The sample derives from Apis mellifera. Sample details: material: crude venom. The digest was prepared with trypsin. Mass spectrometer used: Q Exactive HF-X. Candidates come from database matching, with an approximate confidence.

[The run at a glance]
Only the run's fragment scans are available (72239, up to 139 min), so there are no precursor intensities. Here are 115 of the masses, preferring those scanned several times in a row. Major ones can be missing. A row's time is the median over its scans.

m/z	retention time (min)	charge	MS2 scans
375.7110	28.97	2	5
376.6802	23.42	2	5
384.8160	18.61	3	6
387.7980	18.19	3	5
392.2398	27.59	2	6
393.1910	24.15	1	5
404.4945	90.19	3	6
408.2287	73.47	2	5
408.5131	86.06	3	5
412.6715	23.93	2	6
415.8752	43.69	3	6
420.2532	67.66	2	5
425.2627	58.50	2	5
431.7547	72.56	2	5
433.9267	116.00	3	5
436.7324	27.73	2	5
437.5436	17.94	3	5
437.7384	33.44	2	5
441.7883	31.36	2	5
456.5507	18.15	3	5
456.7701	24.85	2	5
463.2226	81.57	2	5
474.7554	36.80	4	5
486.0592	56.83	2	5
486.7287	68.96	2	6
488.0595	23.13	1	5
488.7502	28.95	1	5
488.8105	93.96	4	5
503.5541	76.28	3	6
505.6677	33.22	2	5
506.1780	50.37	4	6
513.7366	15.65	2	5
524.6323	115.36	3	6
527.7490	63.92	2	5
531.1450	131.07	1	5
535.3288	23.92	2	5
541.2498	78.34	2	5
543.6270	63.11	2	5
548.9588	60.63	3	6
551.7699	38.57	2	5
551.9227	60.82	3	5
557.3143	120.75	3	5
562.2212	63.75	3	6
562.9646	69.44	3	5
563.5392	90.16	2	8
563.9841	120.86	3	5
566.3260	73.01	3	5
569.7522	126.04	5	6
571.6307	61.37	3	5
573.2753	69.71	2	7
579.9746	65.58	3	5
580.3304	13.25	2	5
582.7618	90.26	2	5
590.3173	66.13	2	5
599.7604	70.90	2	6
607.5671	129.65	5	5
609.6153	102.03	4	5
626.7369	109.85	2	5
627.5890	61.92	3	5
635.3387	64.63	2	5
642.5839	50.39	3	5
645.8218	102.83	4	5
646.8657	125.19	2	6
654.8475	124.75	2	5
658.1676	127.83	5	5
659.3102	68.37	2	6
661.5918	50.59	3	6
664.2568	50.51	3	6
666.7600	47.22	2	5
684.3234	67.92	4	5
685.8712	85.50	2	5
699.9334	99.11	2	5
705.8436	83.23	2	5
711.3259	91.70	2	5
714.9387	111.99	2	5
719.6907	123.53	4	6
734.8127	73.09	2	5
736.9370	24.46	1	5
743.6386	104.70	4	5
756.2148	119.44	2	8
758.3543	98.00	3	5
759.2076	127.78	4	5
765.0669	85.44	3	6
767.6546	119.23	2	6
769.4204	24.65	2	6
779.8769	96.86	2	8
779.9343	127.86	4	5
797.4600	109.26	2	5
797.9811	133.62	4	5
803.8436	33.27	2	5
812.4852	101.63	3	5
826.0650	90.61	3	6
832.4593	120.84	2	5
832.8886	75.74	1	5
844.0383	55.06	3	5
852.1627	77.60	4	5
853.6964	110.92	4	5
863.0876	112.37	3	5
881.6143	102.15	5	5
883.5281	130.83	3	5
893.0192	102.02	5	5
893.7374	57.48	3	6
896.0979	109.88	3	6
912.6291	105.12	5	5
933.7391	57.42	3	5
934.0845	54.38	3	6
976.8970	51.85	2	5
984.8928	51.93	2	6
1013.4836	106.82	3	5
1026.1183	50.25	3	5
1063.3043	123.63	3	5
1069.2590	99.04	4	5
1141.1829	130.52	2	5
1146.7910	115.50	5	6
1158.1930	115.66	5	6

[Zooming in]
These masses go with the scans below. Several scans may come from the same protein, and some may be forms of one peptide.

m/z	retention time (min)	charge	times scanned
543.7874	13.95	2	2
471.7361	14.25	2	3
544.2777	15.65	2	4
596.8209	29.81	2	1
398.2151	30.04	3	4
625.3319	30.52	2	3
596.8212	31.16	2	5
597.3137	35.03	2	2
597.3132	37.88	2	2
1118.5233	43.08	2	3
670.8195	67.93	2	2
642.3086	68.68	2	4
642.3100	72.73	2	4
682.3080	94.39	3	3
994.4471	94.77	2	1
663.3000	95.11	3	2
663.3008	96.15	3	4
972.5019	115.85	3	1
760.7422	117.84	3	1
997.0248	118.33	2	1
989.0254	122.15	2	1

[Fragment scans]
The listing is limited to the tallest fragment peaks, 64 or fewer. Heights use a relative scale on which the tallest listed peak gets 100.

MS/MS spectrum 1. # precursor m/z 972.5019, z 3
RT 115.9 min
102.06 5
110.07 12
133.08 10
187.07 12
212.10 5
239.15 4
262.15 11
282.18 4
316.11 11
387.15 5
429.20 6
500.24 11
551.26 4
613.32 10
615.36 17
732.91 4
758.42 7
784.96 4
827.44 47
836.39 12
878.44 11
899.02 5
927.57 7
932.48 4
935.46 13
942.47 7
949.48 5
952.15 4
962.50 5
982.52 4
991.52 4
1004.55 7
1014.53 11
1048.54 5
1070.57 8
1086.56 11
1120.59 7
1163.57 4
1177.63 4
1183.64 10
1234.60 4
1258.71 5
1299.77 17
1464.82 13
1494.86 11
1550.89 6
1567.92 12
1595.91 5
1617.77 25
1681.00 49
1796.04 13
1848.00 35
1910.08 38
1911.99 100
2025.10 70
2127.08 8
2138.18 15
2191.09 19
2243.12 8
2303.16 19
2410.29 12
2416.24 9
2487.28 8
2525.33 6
Potential peptides:
#1 GEEIAILYDP(ox)GMFPALLKDPNGNVVAR - 0.15
#2 GEEIAILYDPGM(ox)FPALLKDPNGNVVAR - 0.10
#3 other - 0.75
The peaks do not settle the modification site.
Peak annotations, assuming the first: 102.06: immonium E, 187.07: b2, 282.18: int(PAL), 316.11: b3, 429.20: b4, 500.24: b5, 613.32: b6, 615.36: y6, 1086.56: y20-H2O++, 1911.99: y18, 2303.16: y21, 2416.24: y22, 2487.28: y23

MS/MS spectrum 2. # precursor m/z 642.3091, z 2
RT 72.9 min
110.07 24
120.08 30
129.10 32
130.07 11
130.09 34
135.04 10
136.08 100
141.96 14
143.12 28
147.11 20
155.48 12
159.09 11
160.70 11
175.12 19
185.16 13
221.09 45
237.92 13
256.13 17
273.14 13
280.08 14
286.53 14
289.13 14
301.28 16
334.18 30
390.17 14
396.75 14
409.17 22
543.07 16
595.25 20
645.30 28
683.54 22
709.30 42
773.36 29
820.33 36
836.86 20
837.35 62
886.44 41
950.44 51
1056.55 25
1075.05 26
Potential peptides:
#1 YGILQNWM(ox)DK - 0.99
Peak annotations: 129.10: y1-H2O, 130.09: y1-NH3, 136.08: immonium Y, 147.11: y1, 159.09: immonium W, 221.09: b2, 334.18: b3, 409.17: y3, 595.25: y4, 645.30: y5-CH4SO, 709.30: y5, 773.36: y6-CH4SO, 820.33: y6-NH3, 837.35: y6, 886.44: y7-CH4SO, 950.44: y7

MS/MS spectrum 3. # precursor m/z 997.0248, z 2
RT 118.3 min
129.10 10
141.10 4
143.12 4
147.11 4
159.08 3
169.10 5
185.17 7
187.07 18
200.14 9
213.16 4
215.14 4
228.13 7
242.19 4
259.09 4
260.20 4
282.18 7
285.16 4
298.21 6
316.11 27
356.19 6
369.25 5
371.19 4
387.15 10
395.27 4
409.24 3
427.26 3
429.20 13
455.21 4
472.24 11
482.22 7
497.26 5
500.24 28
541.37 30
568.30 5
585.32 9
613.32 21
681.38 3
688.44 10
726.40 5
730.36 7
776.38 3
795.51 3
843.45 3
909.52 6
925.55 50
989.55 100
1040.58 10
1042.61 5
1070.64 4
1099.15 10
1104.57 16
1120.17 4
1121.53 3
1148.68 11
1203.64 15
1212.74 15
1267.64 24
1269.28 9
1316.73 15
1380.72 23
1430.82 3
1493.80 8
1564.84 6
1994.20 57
Potential peptides:
#1 GEEIAILYDPGM(ox)FPALLK - 0.90
#2 GEEIAILYDP(ox)GMFPALLK - 0.05
The peaks do not settle the modification site.
Peak annotations, assuming the first: 129.10: y1-H2O, 141.10: int(PA-CO), 147.11: y1, 159.08: a2, 169.10: int(PA), 187.07: b2, 242.19: y2-H2O, 259.09: int(EE), 260.20: y2, 282.18: int(PAL), 298.21: int(IAI), 316.11: b3, 395.27: int(PALL), 427.26: int(EIAI), 429.20: b4, 472.24: a5, 482.22: b5-H2O, 500.24: b5, 541.37: y5, 585.32: a6, 613.32: b6, 688.44: y6, 726.40: b7, 925.55: y9-CH4SO, 989.55: y9, 1040.58: y10-CH4SO, 1104.57: y10, 1203.64: y11-CH4SO, 1267.64: y11, 1316.73: y12-CH4SO, 1380.72: y12, 1493.80: y13, 1564.84: y14

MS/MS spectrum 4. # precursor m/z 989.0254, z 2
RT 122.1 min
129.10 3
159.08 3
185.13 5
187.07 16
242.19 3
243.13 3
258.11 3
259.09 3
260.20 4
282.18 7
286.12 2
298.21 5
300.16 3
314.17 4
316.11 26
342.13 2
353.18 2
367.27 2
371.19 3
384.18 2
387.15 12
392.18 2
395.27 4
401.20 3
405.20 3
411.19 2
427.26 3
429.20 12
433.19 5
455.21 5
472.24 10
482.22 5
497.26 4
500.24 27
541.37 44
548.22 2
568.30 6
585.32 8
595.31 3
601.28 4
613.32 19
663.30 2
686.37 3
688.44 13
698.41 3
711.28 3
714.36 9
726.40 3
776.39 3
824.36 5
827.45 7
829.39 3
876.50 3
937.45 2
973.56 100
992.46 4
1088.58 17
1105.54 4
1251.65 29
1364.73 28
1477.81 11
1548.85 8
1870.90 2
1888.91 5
Against scan 3, this peptide measures about 16.00 Da lighter. Shared peaks include scan 3's b3, b4, b5, b6, b7, y2, y5 and y6. Shifted by that mass: that scan's y9 to 973.56, y10 to 1088.58, y11 to 1251.65, y12 to 1364.73, y13 to 1477.81.
Potential peptides:
#1 GEEIAILYDPGMFPALLK - 0.99
Peak annotations: 129.10: y1-H2O, 159.08: a2, 185.13: int(IA), 187.07: b2, 242.19: y2-H2O, 243.13: int(EI), 259.09: int(EE), 260.20: y2, 282.18: int(PAL), 286.12: int(PGM), 298.21: int(IAI), 314.17: int(EIA), 316.11: b3, 392.18: int(LYD), 395.27: int(PALL), 401.20: a4, 411.19: b4-H2O, 427.26: int(EIAI), 429.20: b4, 433.19: int(PGMF), 472.24: a5, 482.22: b5-H2O, 500.24: b5, 541.37: y5, 585.32: a6, 595.31: b6-H2O, 601.28: int(PGMFPA), 613.32: b6, 688.44: y6, 698.41: a7, 726.40: b7, 876.50: y8, 973.56: y9, 1088.58: y10, 1251.65: y11, 1364.73: y12, 1477.81: y13, 1548.85: y14

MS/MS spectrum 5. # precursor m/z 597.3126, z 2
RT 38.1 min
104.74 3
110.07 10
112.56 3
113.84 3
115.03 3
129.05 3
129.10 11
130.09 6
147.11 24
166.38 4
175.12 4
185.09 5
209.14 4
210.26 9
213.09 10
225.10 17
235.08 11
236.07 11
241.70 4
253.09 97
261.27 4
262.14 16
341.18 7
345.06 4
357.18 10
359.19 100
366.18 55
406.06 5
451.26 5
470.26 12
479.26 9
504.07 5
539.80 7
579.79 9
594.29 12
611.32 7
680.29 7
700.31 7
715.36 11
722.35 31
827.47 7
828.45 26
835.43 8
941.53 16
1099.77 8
Potential peptides:
#1 DHLIN(deam)QIPDK - 0.99
Peak annotations: 110.07: immonium H, 129.10: y1-H2O, 130.09: y1-NH3, 147.11: y1, 185.09: int(PD-CO), 213.09: int(PD), 225.10: a2, 235.08: b2-H2O, 253.09: b2, 262.14: y2, 341.18: y3-H2O, 357.18: int(IN(deam)Q), 359.19: y3, 366.18: b3, 470.26: int(LIN(deam)Q), 479.26: b4, 539.80: y9++, 594.29: b5, 715.36: y6, 722.35: b6, 828.45: y7, 835.43: b7, 941.53: y8

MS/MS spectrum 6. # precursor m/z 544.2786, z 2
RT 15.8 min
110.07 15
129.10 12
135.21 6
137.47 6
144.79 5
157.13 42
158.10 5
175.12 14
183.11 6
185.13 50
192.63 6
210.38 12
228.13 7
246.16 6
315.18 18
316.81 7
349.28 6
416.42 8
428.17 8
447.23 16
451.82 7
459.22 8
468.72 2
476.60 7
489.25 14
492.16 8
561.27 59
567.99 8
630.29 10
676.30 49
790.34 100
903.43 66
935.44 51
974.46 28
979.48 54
Potential peptides:
#1 IALNN(deam)NANSR - 0.95
Peak annotations: 157.13: a2, 175.12: y1, 185.13: b2, 228.13: int(LN), 447.23: y4, 561.27: y5, 676.30: y6, 790.34: y7, 903.43: y8, 974.46: y9

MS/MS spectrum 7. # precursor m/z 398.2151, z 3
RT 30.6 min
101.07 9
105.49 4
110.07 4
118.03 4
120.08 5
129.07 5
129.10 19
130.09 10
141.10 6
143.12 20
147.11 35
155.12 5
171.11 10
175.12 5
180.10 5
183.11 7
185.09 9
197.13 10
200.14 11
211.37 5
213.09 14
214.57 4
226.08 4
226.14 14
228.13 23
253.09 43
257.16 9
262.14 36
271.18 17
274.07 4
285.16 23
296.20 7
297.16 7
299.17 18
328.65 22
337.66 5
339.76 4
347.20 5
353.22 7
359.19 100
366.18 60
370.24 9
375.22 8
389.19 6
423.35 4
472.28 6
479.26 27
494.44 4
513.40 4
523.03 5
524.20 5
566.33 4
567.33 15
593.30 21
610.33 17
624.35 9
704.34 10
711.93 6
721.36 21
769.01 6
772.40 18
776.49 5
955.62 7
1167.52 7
Against scan 5, the neutral mass is about 0.99 Da lighter. Shared peaks include that scan's b2, b3, b4, y1, y2 and y3. Moved by the same mass: scan 5's b5 to 593.30, b6 to 721.36.
Potential peptides:
#1 DHLINQIPDK - 0.99
Peak annotations: 101.07: immonium Q, 110.07: immonium H, 129.10: y1-H2O, 130.09: y1-NH3, 147.11: y1, 180.10: y3++, 185.09: int(PD-CO), 200.14: int(IN-CO), 213.09: int(PD), 228.13: int(IN), 253.09: b2, 262.14: y2, 297.16: b5++, 359.19: y3, 366.18: b3, 472.28: y4, 479.26: b4, 593.30: b5, 704.34: b6-NH3, 721.36: b6

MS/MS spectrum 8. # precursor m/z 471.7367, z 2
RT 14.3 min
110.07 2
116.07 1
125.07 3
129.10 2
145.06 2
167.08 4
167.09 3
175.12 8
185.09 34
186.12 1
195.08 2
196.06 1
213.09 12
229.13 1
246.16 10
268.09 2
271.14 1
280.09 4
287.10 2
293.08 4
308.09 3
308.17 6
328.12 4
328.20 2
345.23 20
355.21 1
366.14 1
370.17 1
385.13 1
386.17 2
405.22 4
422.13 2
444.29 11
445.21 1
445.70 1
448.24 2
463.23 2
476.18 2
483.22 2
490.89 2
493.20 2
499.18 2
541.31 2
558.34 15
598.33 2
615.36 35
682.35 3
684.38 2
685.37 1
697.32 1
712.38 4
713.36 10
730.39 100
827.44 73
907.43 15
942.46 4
Potential peptides:
#1 DPN(deam)GNVVAR - 0.99
Peak annotations: 175.12: y1, 185.09: a2, 195.08: b2-H2O, 213.09: b2, 229.13: y2-NH3, 246.16: y2, 271.14: int(GNV), 287.10: int(N(deam)GN), 328.12: b3, 328.20: y3-NH3, 345.23: y3, 385.13: b4, 386.17: int(N(deam)GNV), 444.29: y4, 483.22: int(PN(deam)GNV), 499.18: b5, 541.31: y5-NH3, 558.34: y5, 598.33: y6-NH3, 615.36: y6, 697.32: b7, 713.36: y7-NH3, 730.39: y7, 827.44: y8, 942.46: precursor

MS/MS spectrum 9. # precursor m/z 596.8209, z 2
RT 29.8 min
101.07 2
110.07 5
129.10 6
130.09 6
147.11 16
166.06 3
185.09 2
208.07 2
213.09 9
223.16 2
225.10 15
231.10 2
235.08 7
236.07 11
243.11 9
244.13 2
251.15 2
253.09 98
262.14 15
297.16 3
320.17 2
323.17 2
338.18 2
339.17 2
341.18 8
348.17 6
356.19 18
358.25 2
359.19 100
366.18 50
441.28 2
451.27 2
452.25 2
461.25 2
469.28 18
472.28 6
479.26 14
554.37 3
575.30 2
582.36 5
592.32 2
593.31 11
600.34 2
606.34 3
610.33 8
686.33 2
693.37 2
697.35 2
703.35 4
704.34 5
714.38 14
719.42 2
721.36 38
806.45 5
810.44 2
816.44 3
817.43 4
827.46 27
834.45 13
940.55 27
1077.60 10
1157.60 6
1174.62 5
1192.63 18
Same neutral mass as scan 7, in a different charge state. Shared peaks include scan 7's b4, b5, b5++, b6, y1, y2, y3 and y4.
Potential peptides:
#1 DHLINQIPDK - 0.99
Peak annotations: 101.07: immonium Q, 110.07: immonium H, 129.10: y1-H2O, 130.09: y1-NH3, 147.11: y1, 185.09: int(PD-CO), 213.09: int(PD), 223.16: int(HL-CO), 225.10: a2, 235.08: b2-H2O, 243.11: int(NQ), 244.13: y2-H2O, 251.15: int(HL), 253.09: b2, 262.14: y2, 297.16: b5++, 338.18: a3, 341.18: y3-H2O, 348.17: b3-H2O, 356.19: int(INQ), 359.19: y3, 366.18: b3, 451.27: a4, 461.25: b4-H2O, 469.28: int(LINQ), 472.28: y4, 479.26: b4, 575.30: b5-H2O, 593.31: b5, 600.34: y5, 693.37: a6, 697.35: y6-NH3, 703.35: b6-H2O, 704.34: b6-NH3, 714.38: y6, 721.36: b6, 806.45: a7, 810.44: y7-NH3, 816.44: b7-H2O, 817.43: b7-NH3, 827.46: y7, 834.45: b7, 940.55: y8, 1077.60: y9, 1192.63: precursor

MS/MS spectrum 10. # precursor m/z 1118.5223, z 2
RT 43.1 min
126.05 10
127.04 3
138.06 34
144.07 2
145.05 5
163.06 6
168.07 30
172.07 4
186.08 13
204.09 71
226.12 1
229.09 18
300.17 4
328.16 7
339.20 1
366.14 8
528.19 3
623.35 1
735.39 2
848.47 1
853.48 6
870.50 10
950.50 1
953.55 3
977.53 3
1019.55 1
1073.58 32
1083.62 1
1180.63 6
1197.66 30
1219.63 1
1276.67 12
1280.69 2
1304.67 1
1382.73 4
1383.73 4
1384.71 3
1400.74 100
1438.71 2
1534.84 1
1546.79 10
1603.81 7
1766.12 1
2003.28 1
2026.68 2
Potential peptides:
#1 NGGVPQLGN(HexNAc2Hex3Fuc1)LTK - 0.90
Peak annotations: 138.06: oxonium HexNAc fragment, 144.07: oxonium HexNAc fragment, 168.07: oxonium HexNAc-2H2O, 172.07: b2, 186.08: oxonium HexNAc-H2O, 204.09: oxonium HexNAc, 226.12: int(PQ), 229.09: b3, 300.17: a4, 328.16: b4, 339.20: int(PQL), 366.14: oxonium HexHexNAc, 528.19: oxonium Hex2HexNAc, 623.35: int(PQLGNL), 853.48: y8-NH3, 870.50: y8, 950.50: b10, 1197.66: Y0, 1400.74: Y1, 1546.79: Y1+Fuc, 1603.81: Y2

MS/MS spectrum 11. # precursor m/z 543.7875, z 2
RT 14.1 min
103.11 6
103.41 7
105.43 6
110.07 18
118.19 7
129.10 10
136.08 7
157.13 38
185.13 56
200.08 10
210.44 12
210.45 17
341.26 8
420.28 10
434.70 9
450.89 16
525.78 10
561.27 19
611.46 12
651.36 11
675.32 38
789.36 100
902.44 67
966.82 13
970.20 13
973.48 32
Compared with scan 6, the neutral mass is about 0.98 Da lighter. The peaks in common include that scan's b2 and y5. Shifted by that mass: that scan's y6 to 675.32, y7 to 789.36, y8 to 902.44, y9 to 973.48.
Potential peptides:
#1 IALNNNANSR - 0.95
Peak annotations: 157.13: a2, 185.13: b2, 561.27: y5, 675.32: y6, 789.36: y7, 902.44: y8, 973.48: y9

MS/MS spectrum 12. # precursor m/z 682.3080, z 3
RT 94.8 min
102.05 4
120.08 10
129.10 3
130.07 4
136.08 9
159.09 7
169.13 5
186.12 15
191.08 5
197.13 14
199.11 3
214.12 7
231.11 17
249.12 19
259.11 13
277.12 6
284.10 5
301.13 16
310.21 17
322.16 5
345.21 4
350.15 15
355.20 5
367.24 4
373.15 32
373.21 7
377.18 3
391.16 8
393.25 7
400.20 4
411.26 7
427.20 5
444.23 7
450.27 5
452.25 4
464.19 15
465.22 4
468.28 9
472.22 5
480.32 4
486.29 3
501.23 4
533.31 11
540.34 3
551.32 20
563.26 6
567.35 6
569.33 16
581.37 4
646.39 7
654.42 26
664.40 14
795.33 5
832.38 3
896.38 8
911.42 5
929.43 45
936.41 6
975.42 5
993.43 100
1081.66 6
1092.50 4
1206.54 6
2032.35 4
Potential peptides:
#1 EFNVYWNVPTFM(ox)C(cam)H(cam)K - 0.70
#2 other - 0.30
Peak annotations: 102.05: a1, 120.08: immonium F, 129.10: y1-H2O, 136.08: immonium Y, 159.09: immonium W, 249.12: a2, 259.11: b2-H2O, 277.12: b2, 373.15: b3-H2O, 377.18: int(NVY), 391.16: b3, 400.20: int(WNV), 464.19: int(YWN), 472.22: b4-H2O, 501.23: y3, 563.26: int(NVYW), 795.33: y5, 832.38: y6-CH4SO, 896.38: y6, 929.43: y7-CH4SO, 975.42: y7-H2O, 993.43: y7, 1092.50: y8, 1206.54: y9

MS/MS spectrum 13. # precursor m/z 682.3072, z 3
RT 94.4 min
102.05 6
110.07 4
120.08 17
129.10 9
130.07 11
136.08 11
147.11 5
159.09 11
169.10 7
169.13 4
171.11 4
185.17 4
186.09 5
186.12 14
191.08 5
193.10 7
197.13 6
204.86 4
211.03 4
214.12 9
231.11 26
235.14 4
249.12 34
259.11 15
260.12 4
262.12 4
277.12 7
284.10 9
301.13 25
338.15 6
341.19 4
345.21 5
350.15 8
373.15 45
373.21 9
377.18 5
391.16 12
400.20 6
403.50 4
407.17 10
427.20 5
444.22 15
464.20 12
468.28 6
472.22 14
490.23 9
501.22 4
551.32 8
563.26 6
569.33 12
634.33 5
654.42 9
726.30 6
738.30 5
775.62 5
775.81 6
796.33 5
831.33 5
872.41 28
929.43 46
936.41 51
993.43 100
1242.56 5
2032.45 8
Potential peptides:
#1 EFNVYWNVPTFM(ox)C(cam)H(cam)K - 0.70
#2 other - 0.30
Peak annotations: 102.05: a1, 110.07: immonium H, 120.08: immonium F, 129.10: y1-H2O, 136.08: immonium Y, 147.11: y1, 159.09: immonium W, 169.13: int(VP-CO), 186.12: int(NV-CO), 197.13: int(VP), 214.12: int(NV), 249.12: a2, 259.11: b2-H2O, 262.12: int(FN), 277.12: b2, 301.13: int(WN), 341.19: y2, 350.15: int(YW), 373.15: b3-H2O, 377.18: int(NVY), 391.16: b3, 400.20: int(WNV), 464.20: int(YWN), 472.22: b4-H2O, 490.23: b4, 501.22: y3, 563.26: int(NVYW), 929.43: y7-CH4SO, 993.43: y7

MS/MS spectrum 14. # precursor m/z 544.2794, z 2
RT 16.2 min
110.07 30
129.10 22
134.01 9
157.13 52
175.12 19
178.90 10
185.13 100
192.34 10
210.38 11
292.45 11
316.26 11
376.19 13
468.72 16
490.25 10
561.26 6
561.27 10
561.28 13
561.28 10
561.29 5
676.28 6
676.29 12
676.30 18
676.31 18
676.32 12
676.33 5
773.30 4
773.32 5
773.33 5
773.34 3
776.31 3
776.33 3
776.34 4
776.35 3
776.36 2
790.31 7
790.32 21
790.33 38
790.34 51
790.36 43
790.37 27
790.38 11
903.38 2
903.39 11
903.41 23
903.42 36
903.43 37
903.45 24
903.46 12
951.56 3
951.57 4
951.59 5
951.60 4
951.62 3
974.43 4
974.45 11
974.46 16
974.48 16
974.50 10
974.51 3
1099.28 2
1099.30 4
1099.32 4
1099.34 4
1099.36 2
Same precursor as scan 6 and at about the same time. The peaks in common include scan 6's b2, y1, y5, y6, y7, y8 and y9.
Potential peptides:
#1 IALNN(deam)NANSR - 0.98
Peak annotations: 157.13: a2, 175.12: y1, 185.13: b2, 376.19: y3, 561.28: y5, 676.30: y6, 773.32: y7-NH3, 790.34: y7, 903.43: y8, 974.46: y9

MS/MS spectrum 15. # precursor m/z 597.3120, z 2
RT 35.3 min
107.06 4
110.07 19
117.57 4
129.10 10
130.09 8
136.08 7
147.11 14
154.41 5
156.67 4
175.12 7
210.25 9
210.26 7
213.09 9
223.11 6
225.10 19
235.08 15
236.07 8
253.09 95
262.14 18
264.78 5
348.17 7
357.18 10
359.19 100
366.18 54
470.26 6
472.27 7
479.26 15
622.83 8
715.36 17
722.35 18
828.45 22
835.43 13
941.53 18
Same precursor as scan 5, but 3 min earlier. The peaks in common include that scan's b6, b7, y1, y2, y3, y6, y7 and y8.
Potential peptides:
#1 DHLIN(deam)QIPDK - 0.90
#2 DHLINQ(deam)IPDK - 0.10
The peaks do not settle the modification site.
Peak annotations, assuming the first: 110.07: immonium H, 129.10: y1-H2O, 130.09: y1-NH3, 147.11: y1, 213.09: int(PD), 225.10: a2, 235.08: b2-H2O, 253.09: b2, 262.14: y2, 348.17: b3-H2O, 357.18: int(IN(deam)Q), 359.19: y3, 366.18: b3, 470.26: int(LIN(deam)Q), 472.27: y4, 479.26: b4, 715.36: y6, 722.35: b6, 828.45: y7, 835.43: b7, 941.53: y8

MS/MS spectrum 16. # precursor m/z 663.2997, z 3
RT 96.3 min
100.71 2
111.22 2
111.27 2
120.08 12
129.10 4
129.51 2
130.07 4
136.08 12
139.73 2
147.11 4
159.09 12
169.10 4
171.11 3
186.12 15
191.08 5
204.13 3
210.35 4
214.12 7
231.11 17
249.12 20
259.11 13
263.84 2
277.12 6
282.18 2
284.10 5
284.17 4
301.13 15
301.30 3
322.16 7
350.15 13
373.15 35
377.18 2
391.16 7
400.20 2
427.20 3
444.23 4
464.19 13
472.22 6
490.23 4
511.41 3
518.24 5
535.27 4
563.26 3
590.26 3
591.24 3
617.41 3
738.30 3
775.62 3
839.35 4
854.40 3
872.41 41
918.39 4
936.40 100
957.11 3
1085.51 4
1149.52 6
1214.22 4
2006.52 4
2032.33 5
Potential peptides:
#1 EFNVYWNVPTFM(ox)C(cam)HK - 0.99
Peak annotations: 120.08: immonium F, 129.10: y1-H2O, 136.08: immonium Y, 147.11: y1, 159.09: immonium W, 186.12: int(NV-CO), 214.12: int(NV), 249.12: a2, 259.11: b2-H2O, 277.12: b2, 284.17: y2, 301.13: int(WN), 322.16: int(YW-CO), 350.15: int(YW), 373.15: b3-H2O, 377.18: int(NVY), 391.16: b3, 400.20: int(WNV), 464.19: int(YWN), 472.22: b4-H2O, 490.23: b4, 518.24: y8++, 563.26: int(NVYW), 591.24: y4, 738.30: y5, 839.35: y6, 872.41: y7-CH4SO, 918.39: y7-H2O, 936.40: y7, 1085.51: y9-CH4SO

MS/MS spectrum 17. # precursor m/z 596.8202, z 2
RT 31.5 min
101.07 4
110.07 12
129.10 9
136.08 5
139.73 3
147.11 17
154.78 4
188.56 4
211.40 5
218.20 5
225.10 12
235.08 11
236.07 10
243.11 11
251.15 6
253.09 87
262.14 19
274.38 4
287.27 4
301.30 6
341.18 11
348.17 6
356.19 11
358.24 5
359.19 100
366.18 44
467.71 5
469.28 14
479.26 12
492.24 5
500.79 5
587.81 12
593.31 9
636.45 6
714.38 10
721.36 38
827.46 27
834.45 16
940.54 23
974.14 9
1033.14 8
Same precursor as scan 9, but 2 min later. The peaks in common include scan 9's b6, b7, y1, y2, y3, y6, y7 and y8.
Potential peptides:
#1 DHLINQIPDK - 0.99
Peak annotations: 101.07: immonium Q, 110.07: immonium H, 129.10: y1-H2O, 147.11: y1, 225.10: a2, 235.08: b2-H2O, 243.11: int(NQ), 251.15: int(HL), 253.09: b2, 262.14: y2, 341.18: y3-H2O, 348.17: b3-H2O, 356.19: int(INQ), 359.19: y3, 366.18: b3, 469.28: int(LINQ), 479.26: b4, 587.81: precursor-H2O++, 593.31: b5, 714.38: y6, 721.36: b6, 827.46: y7, 834.45: b7, 940.54: y8

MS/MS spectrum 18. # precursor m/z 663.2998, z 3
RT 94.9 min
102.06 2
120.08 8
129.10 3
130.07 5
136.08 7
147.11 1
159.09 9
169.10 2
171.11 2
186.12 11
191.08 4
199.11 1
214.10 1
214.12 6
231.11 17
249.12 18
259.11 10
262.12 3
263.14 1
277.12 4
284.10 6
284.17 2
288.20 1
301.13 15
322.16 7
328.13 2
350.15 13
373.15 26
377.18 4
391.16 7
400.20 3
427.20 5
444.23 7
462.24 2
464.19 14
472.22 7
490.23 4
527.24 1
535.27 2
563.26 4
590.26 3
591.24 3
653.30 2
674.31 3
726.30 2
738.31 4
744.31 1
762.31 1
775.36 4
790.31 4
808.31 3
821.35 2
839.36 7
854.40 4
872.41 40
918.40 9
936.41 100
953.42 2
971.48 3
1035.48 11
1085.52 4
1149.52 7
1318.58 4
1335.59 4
Same precursor as scan 16. The peaks in common include scan 16's b2, b3, b4, y1, y2, y4, y5 and y7.
Potential peptides:
#1 EFNVYWNVPTFM(ox)C(cam)HK - 0.99
Peak annotations: 102.06: a1, 120.08: immonium F, 129.10: y1-H2O, 136.08: immonium Y, 147.11: y1, 159.09: immonium W, 171.11: int(PT-CO), 186.12: int(NV-CO), 199.11: int(PT), 214.12: int(NV), 249.12: a2, 259.11: b2-H2O, 262.12: int(FN), 263.14: int(VY), 277.12: b2, 284.17: y2, 301.13: int(WN), 322.16: int(YW-CO), 350.15: int(YW), 373.15: b3-H2O, 377.18: int(NVY), 391.16: b3, 400.20: int(WNV), 462.24: a4, 464.19: int(YWN), 472.22: b4-H2O, 490.23: b4, 527.24: y4-CH4SO, 563.26: int(NVYW), 591.24: y4, 653.30: b5, 674.31: y5-CH4SO, 738.31: y5, 775.36: y6-CH4SO, 790.31: int(PTFM(ox)C(cam)H), 872.41: y7-CH4SO, 918.40: y7-H2O, 936.41: y7, 953.42: b7, 971.48: y8-CH4SO, 1035.48: y8, 1085.52: y9-CH4SO, 1318.58: y10-NH3, 1335.59: y10

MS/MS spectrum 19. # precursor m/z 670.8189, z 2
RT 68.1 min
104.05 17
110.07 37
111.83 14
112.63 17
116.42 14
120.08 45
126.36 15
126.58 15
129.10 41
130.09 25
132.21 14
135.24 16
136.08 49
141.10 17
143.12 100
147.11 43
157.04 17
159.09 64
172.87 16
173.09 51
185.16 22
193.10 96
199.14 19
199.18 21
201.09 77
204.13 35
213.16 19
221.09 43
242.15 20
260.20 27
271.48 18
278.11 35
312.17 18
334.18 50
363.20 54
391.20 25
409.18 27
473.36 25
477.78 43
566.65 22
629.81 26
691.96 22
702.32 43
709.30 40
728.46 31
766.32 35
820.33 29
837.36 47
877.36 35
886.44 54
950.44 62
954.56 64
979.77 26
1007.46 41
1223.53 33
Relative to scan 2, this peptide measures about 57.02 Da heavier. Recurring here: scan 2's y1, y3, y5, y6 and y7. Shifted by that mass: scan 2's b2 to 278.11, b3 to 391.20.
Potential peptides:
#1 (cam)-YGILQNWM(ox)DK - 0.80
#2 other - 0.20
Peak annotations: 104.05: immonium M, 129.10: y1-H2O, 130.09: y1-NH3, 136.08: immonium Y, 147.11: y1, 159.09: immonium W, 193.10: a1, 221.09: b1, 278.11: b2, 363.20: a3, 391.20: b3, 409.18: y3, 709.30: y5, 820.33: y6-NH3, 837.36: y6, 886.44: y7-CH4SO, 950.44: y7

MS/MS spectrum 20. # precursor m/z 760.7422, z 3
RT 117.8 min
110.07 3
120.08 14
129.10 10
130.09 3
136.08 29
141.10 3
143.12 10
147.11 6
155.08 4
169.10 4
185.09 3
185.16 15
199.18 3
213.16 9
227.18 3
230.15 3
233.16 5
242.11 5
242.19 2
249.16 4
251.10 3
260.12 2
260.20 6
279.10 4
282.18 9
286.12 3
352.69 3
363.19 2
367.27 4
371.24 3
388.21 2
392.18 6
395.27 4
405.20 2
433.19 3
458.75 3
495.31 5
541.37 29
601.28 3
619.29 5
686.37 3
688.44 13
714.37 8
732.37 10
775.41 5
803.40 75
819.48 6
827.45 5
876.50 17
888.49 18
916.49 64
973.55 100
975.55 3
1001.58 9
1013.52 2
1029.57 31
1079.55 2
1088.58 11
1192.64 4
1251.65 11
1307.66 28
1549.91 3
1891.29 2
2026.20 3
Relative to scan 4, this peptide measures about 303.17 Da heavier. Recurring here: that scan's y2, y5, y6, y8, y9, y10 and y11. Moved by the same mass: scan 4's b3 to 619.29 (b5 here), b4 to 732.37 (b6 here), b5 to 803.40 (b7 here), b6 to 916.49 (b8 here), b7 to 1029.57 (b9 here).
Potential peptides:
#1 FRGEEIAILYDPGMFPALLK - 0.99
Peak annotations: 120.08: immonium F, 129.10: y1-H2O, 130.09: y1-NH3, 136.08: immonium Y, 141.10: int(PA-CO), 147.11: y1, 155.08: int(PG), 169.10: int(PA), 199.18: int(IL-CO), 227.18: int(IL), 242.19: y2-H2O, 251.10: int(YD-CO), 260.20: y2, 279.10: int(YD), 282.18: int(PAL), 286.12: int(PGM), 392.18: int(LYD), 395.27: int(PALL), 433.19: int(PGMF), 458.75: b8++, 541.37: y5, 601.28: b5-H2O, 619.29: b5, 688.44: y6, 732.37: b6, 775.41: a7, 803.40: b7, 819.48: y7, 876.50: y8, 888.49: a8, 916.49: b8, 973.55: y9, 1001.58: a9, 1029.57: b9, 1088.58: y10, 1192.64: b10, 1251.65: y11, 1307.66: b11

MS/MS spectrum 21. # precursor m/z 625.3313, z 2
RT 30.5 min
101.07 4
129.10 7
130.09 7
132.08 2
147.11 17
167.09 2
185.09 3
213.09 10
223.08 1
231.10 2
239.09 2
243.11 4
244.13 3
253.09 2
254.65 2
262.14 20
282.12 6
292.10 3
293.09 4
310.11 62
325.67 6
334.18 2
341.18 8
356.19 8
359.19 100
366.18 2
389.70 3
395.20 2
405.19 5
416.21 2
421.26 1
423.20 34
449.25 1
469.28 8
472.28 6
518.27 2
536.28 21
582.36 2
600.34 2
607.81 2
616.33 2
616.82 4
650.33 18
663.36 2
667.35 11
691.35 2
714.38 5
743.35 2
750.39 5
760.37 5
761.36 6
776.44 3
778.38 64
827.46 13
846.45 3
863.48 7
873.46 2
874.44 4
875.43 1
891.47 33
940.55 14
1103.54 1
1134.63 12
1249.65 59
Relative to scan 9, this peptide measures about 57.02 Da heavier. The peaks in common include scan 9's y1, y2, y3, y4, y5, y6, y7 and y8. Shifted by that mass, divided by the ion's charge: that scan's b2 to 310.11, b3 to 423.20, b4 to 536.28, b5 to 650.33, b5++ to 325.67.
Potential peptides:
#1 DH(cam)LINQIPDK - 0.55
#2 D(cam)HLINQIPDK - 0.10
#3 (cam)-DHLINQIPDK - 0.05
#4 other - 0.30
The peaks do not settle the modification site.
Peak annotations, assuming the first: 101.07: immonium Q, 129.10: y1-H2O, 130.09: y1-NH3, 147.11: y1, 185.09: int(PD-CO), 213.09: int(PD), 243.11: int(NQ), 244.13: y2-H2O, 262.14: y2, 282.12: a2, 292.10: b2-H2O, 310.11: b2, 325.67: b5++, 341.18: y3-H2O, 356.19: int(INQ), 359.19: y3, 389.70: b6++, 395.20: a3, 405.19: b3-H2O, 421.26: int(H(cam)LI), 423.20: b3, 469.28: int(LINQ), 472.28: y4, 518.27: b4-H2O, 536.28: b4, 600.34: y5, 616.33: precursor-H2O++, 616.82: precursor-NH3++, 650.33: b5, 714.38: y6, 750.39: a6, 760.37: b6-H2O, 761.36: b6-NH3, 778.38: b6, 827.46: y7, 863.48: a7, 873.46: b7-H2O, 874.44: b7-NH3, 891.47: b7, 940.55: y8, 1103.54: b9, 1134.63: y9, 1249.65: precursor

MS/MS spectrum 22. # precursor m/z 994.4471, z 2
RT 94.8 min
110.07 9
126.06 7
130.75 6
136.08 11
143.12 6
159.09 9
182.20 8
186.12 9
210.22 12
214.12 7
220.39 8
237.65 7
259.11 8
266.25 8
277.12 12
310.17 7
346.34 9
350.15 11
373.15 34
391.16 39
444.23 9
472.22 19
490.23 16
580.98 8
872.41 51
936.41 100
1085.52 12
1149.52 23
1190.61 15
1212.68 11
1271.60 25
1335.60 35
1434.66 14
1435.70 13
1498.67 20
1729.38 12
Same neutral mass as scan 18, at another charge and at about the same time. The peaks in common include scan 18's b2, b3, b4, y7 and y10.
Potential peptides:
#1 EFNVYWNVPTFM(ox)C(cam)HK - 0.90
Peak annotations: 110.07: immonium H, 136.08: immonium Y, 159.09: immonium W, 186.12: int(NV-CO), 214.12: int(NV), 259.11: b2-H2O, 277.12: b2, 350.15: int(YW), 373.15: b3-H2O, 391.16: b3, 472.22: b4-H2O, 490.23: b4, 872.41: y7-CH4SO, 936.41: y7, 1085.52: y9-CH4SO, 1271.60: y10-CH4SO, 1335.60: y10, 1434.66: y11-CH4SO, 1498.67: y11

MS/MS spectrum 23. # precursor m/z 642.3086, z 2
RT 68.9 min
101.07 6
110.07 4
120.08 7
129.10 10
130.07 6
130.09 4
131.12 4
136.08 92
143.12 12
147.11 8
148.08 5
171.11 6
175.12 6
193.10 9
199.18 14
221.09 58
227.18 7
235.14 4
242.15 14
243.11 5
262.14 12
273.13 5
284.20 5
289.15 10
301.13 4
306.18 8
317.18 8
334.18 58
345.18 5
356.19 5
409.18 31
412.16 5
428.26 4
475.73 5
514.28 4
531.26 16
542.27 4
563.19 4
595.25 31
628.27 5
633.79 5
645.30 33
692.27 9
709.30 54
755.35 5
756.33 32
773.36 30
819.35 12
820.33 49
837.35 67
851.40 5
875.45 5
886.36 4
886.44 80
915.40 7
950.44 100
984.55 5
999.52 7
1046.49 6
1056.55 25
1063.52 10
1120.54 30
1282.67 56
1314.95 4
The same precursor as scan 2, but 4 min earlier. The peaks in common include that scan's b2, b3, y1, y3, y4, y5, y6 and y7.
Potential peptides:
#1 YGILQNWM(ox)DK - 0.99
Peak annotations: 101.07: immonium Q, 129.10: y1-H2O, 130.09: y1-NH3, 136.08: immonium Y, 143.12: int(GI-CO), 147.11: y1, 171.11: int(GI), 193.10: a2, 199.18: int(IL-CO), 221.09: b2, 227.18: int(IL), 242.15: int(LQ), 243.11: int(QN), 262.14: y2, 273.13: int(NW-CO), 284.20: int(GIL), 301.13: int(NW), 306.18: a3, 334.18: b3, 345.18: y3-CH4SO, 356.19: int(LQN), 409.18: y3, 475.73: y7++, 531.26: y4-CH4SO, 542.27: int(LQNW), 563.19: int(NWM(ox)D), 595.25: y4, 633.79: precursor-NH3++, 645.30: y5-CH4SO, 692.27: y5-NH3, 709.30: y5, 773.36: y6-CH4SO, 819.35: y6-H2O, 820.33: y6-NH3, 837.35: y6, 886.44: y7-CH4SO, 950.44: y7, 999.52: y8-CH4SO, 1046.49: y8-NH3, 1056.55: y9-CH4SO, 1063.52: y8, 1120.54: y9

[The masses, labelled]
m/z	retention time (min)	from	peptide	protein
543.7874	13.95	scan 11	IALNNNANSR	a variant or close relative of Hyaluronidase (Q08169)
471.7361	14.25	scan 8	DPN(deam)GNVVAR	Hyaluronidase (Q08169)
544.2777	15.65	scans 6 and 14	IALNN(deam)NANSR	a variant or close relative of Hyaluronidase (Q08169)
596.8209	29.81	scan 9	DHLINQIPDK	Hyaluronidase (Q08169)
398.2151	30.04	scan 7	DHLINQIPDK	Hyaluronidase (Q08169)
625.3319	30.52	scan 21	DH(cam)LINQIPDK (uncertain)	Hyaluronidase (Q08169), if the peptide is right
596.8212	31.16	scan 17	DHLINQIPDK	Hyaluronidase (Q08169)
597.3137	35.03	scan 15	DHLIN(deam)QIPDK (site uncertain)	Hyaluronidase (Q08169)
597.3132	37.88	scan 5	DHLIN(deam)QIPDK	Hyaluronidase (Q08169)
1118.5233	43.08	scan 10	NGGVPQLGN(HexNAc2Hex3Fuc1)LTK	Hyaluronidase (Q08169)
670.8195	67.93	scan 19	(cam)-YGILQNWM(ox)DK (uncertain)	Hyaluronidase (Q08169), if the peptide is right
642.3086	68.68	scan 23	YGILQNWM(ox)DK	Hyaluronidase (Q08169)
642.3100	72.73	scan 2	YGILQNWM(ox)DK	Hyaluronidase (Q08169)
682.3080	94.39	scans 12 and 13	EFNVYWNVPTFM(ox)C(cam)H(cam)K (uncertain)	Hyaluronidase (Q08169), if the peptide is right
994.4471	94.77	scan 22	EFNVYWNVPTFM(ox)C(cam)HK	Hyaluronidase (Q08169)
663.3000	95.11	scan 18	EFNVYWNVPTFM(ox)C(cam)HK	Hyaluronidase (Q08169)
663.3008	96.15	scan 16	EFNVYWNVPTFM(ox)C(cam)HK	Hyaluronidase (Q08169)
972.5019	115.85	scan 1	GEEIAILYDP(ox)GMFPALLKDPNGNVVAR (only a guess)	Hyaluronidase (Q08169), if the peptide is right
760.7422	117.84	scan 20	FRGEEIAILYDPGMFPALLK	Hyaluronidase (Q08169)
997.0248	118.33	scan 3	GEEIAILYDPGM(ox)FPALLK (site uncertain)	Hyaluronidase (Q08169)
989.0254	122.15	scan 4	GEEIAILYDPGMFPALLK	Hyaluronidase (Q08169)

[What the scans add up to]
- Scans 2, 3, 4, 5, 6, 7, 8, 9, 10, 11, 14, 15, 16, 17, 18, 20, 22 and 23: 8 peptides of Hyaluronidase (Q08169) or of its close relatives. Scans 1, 12, 13, 19 and 21 may belong here too.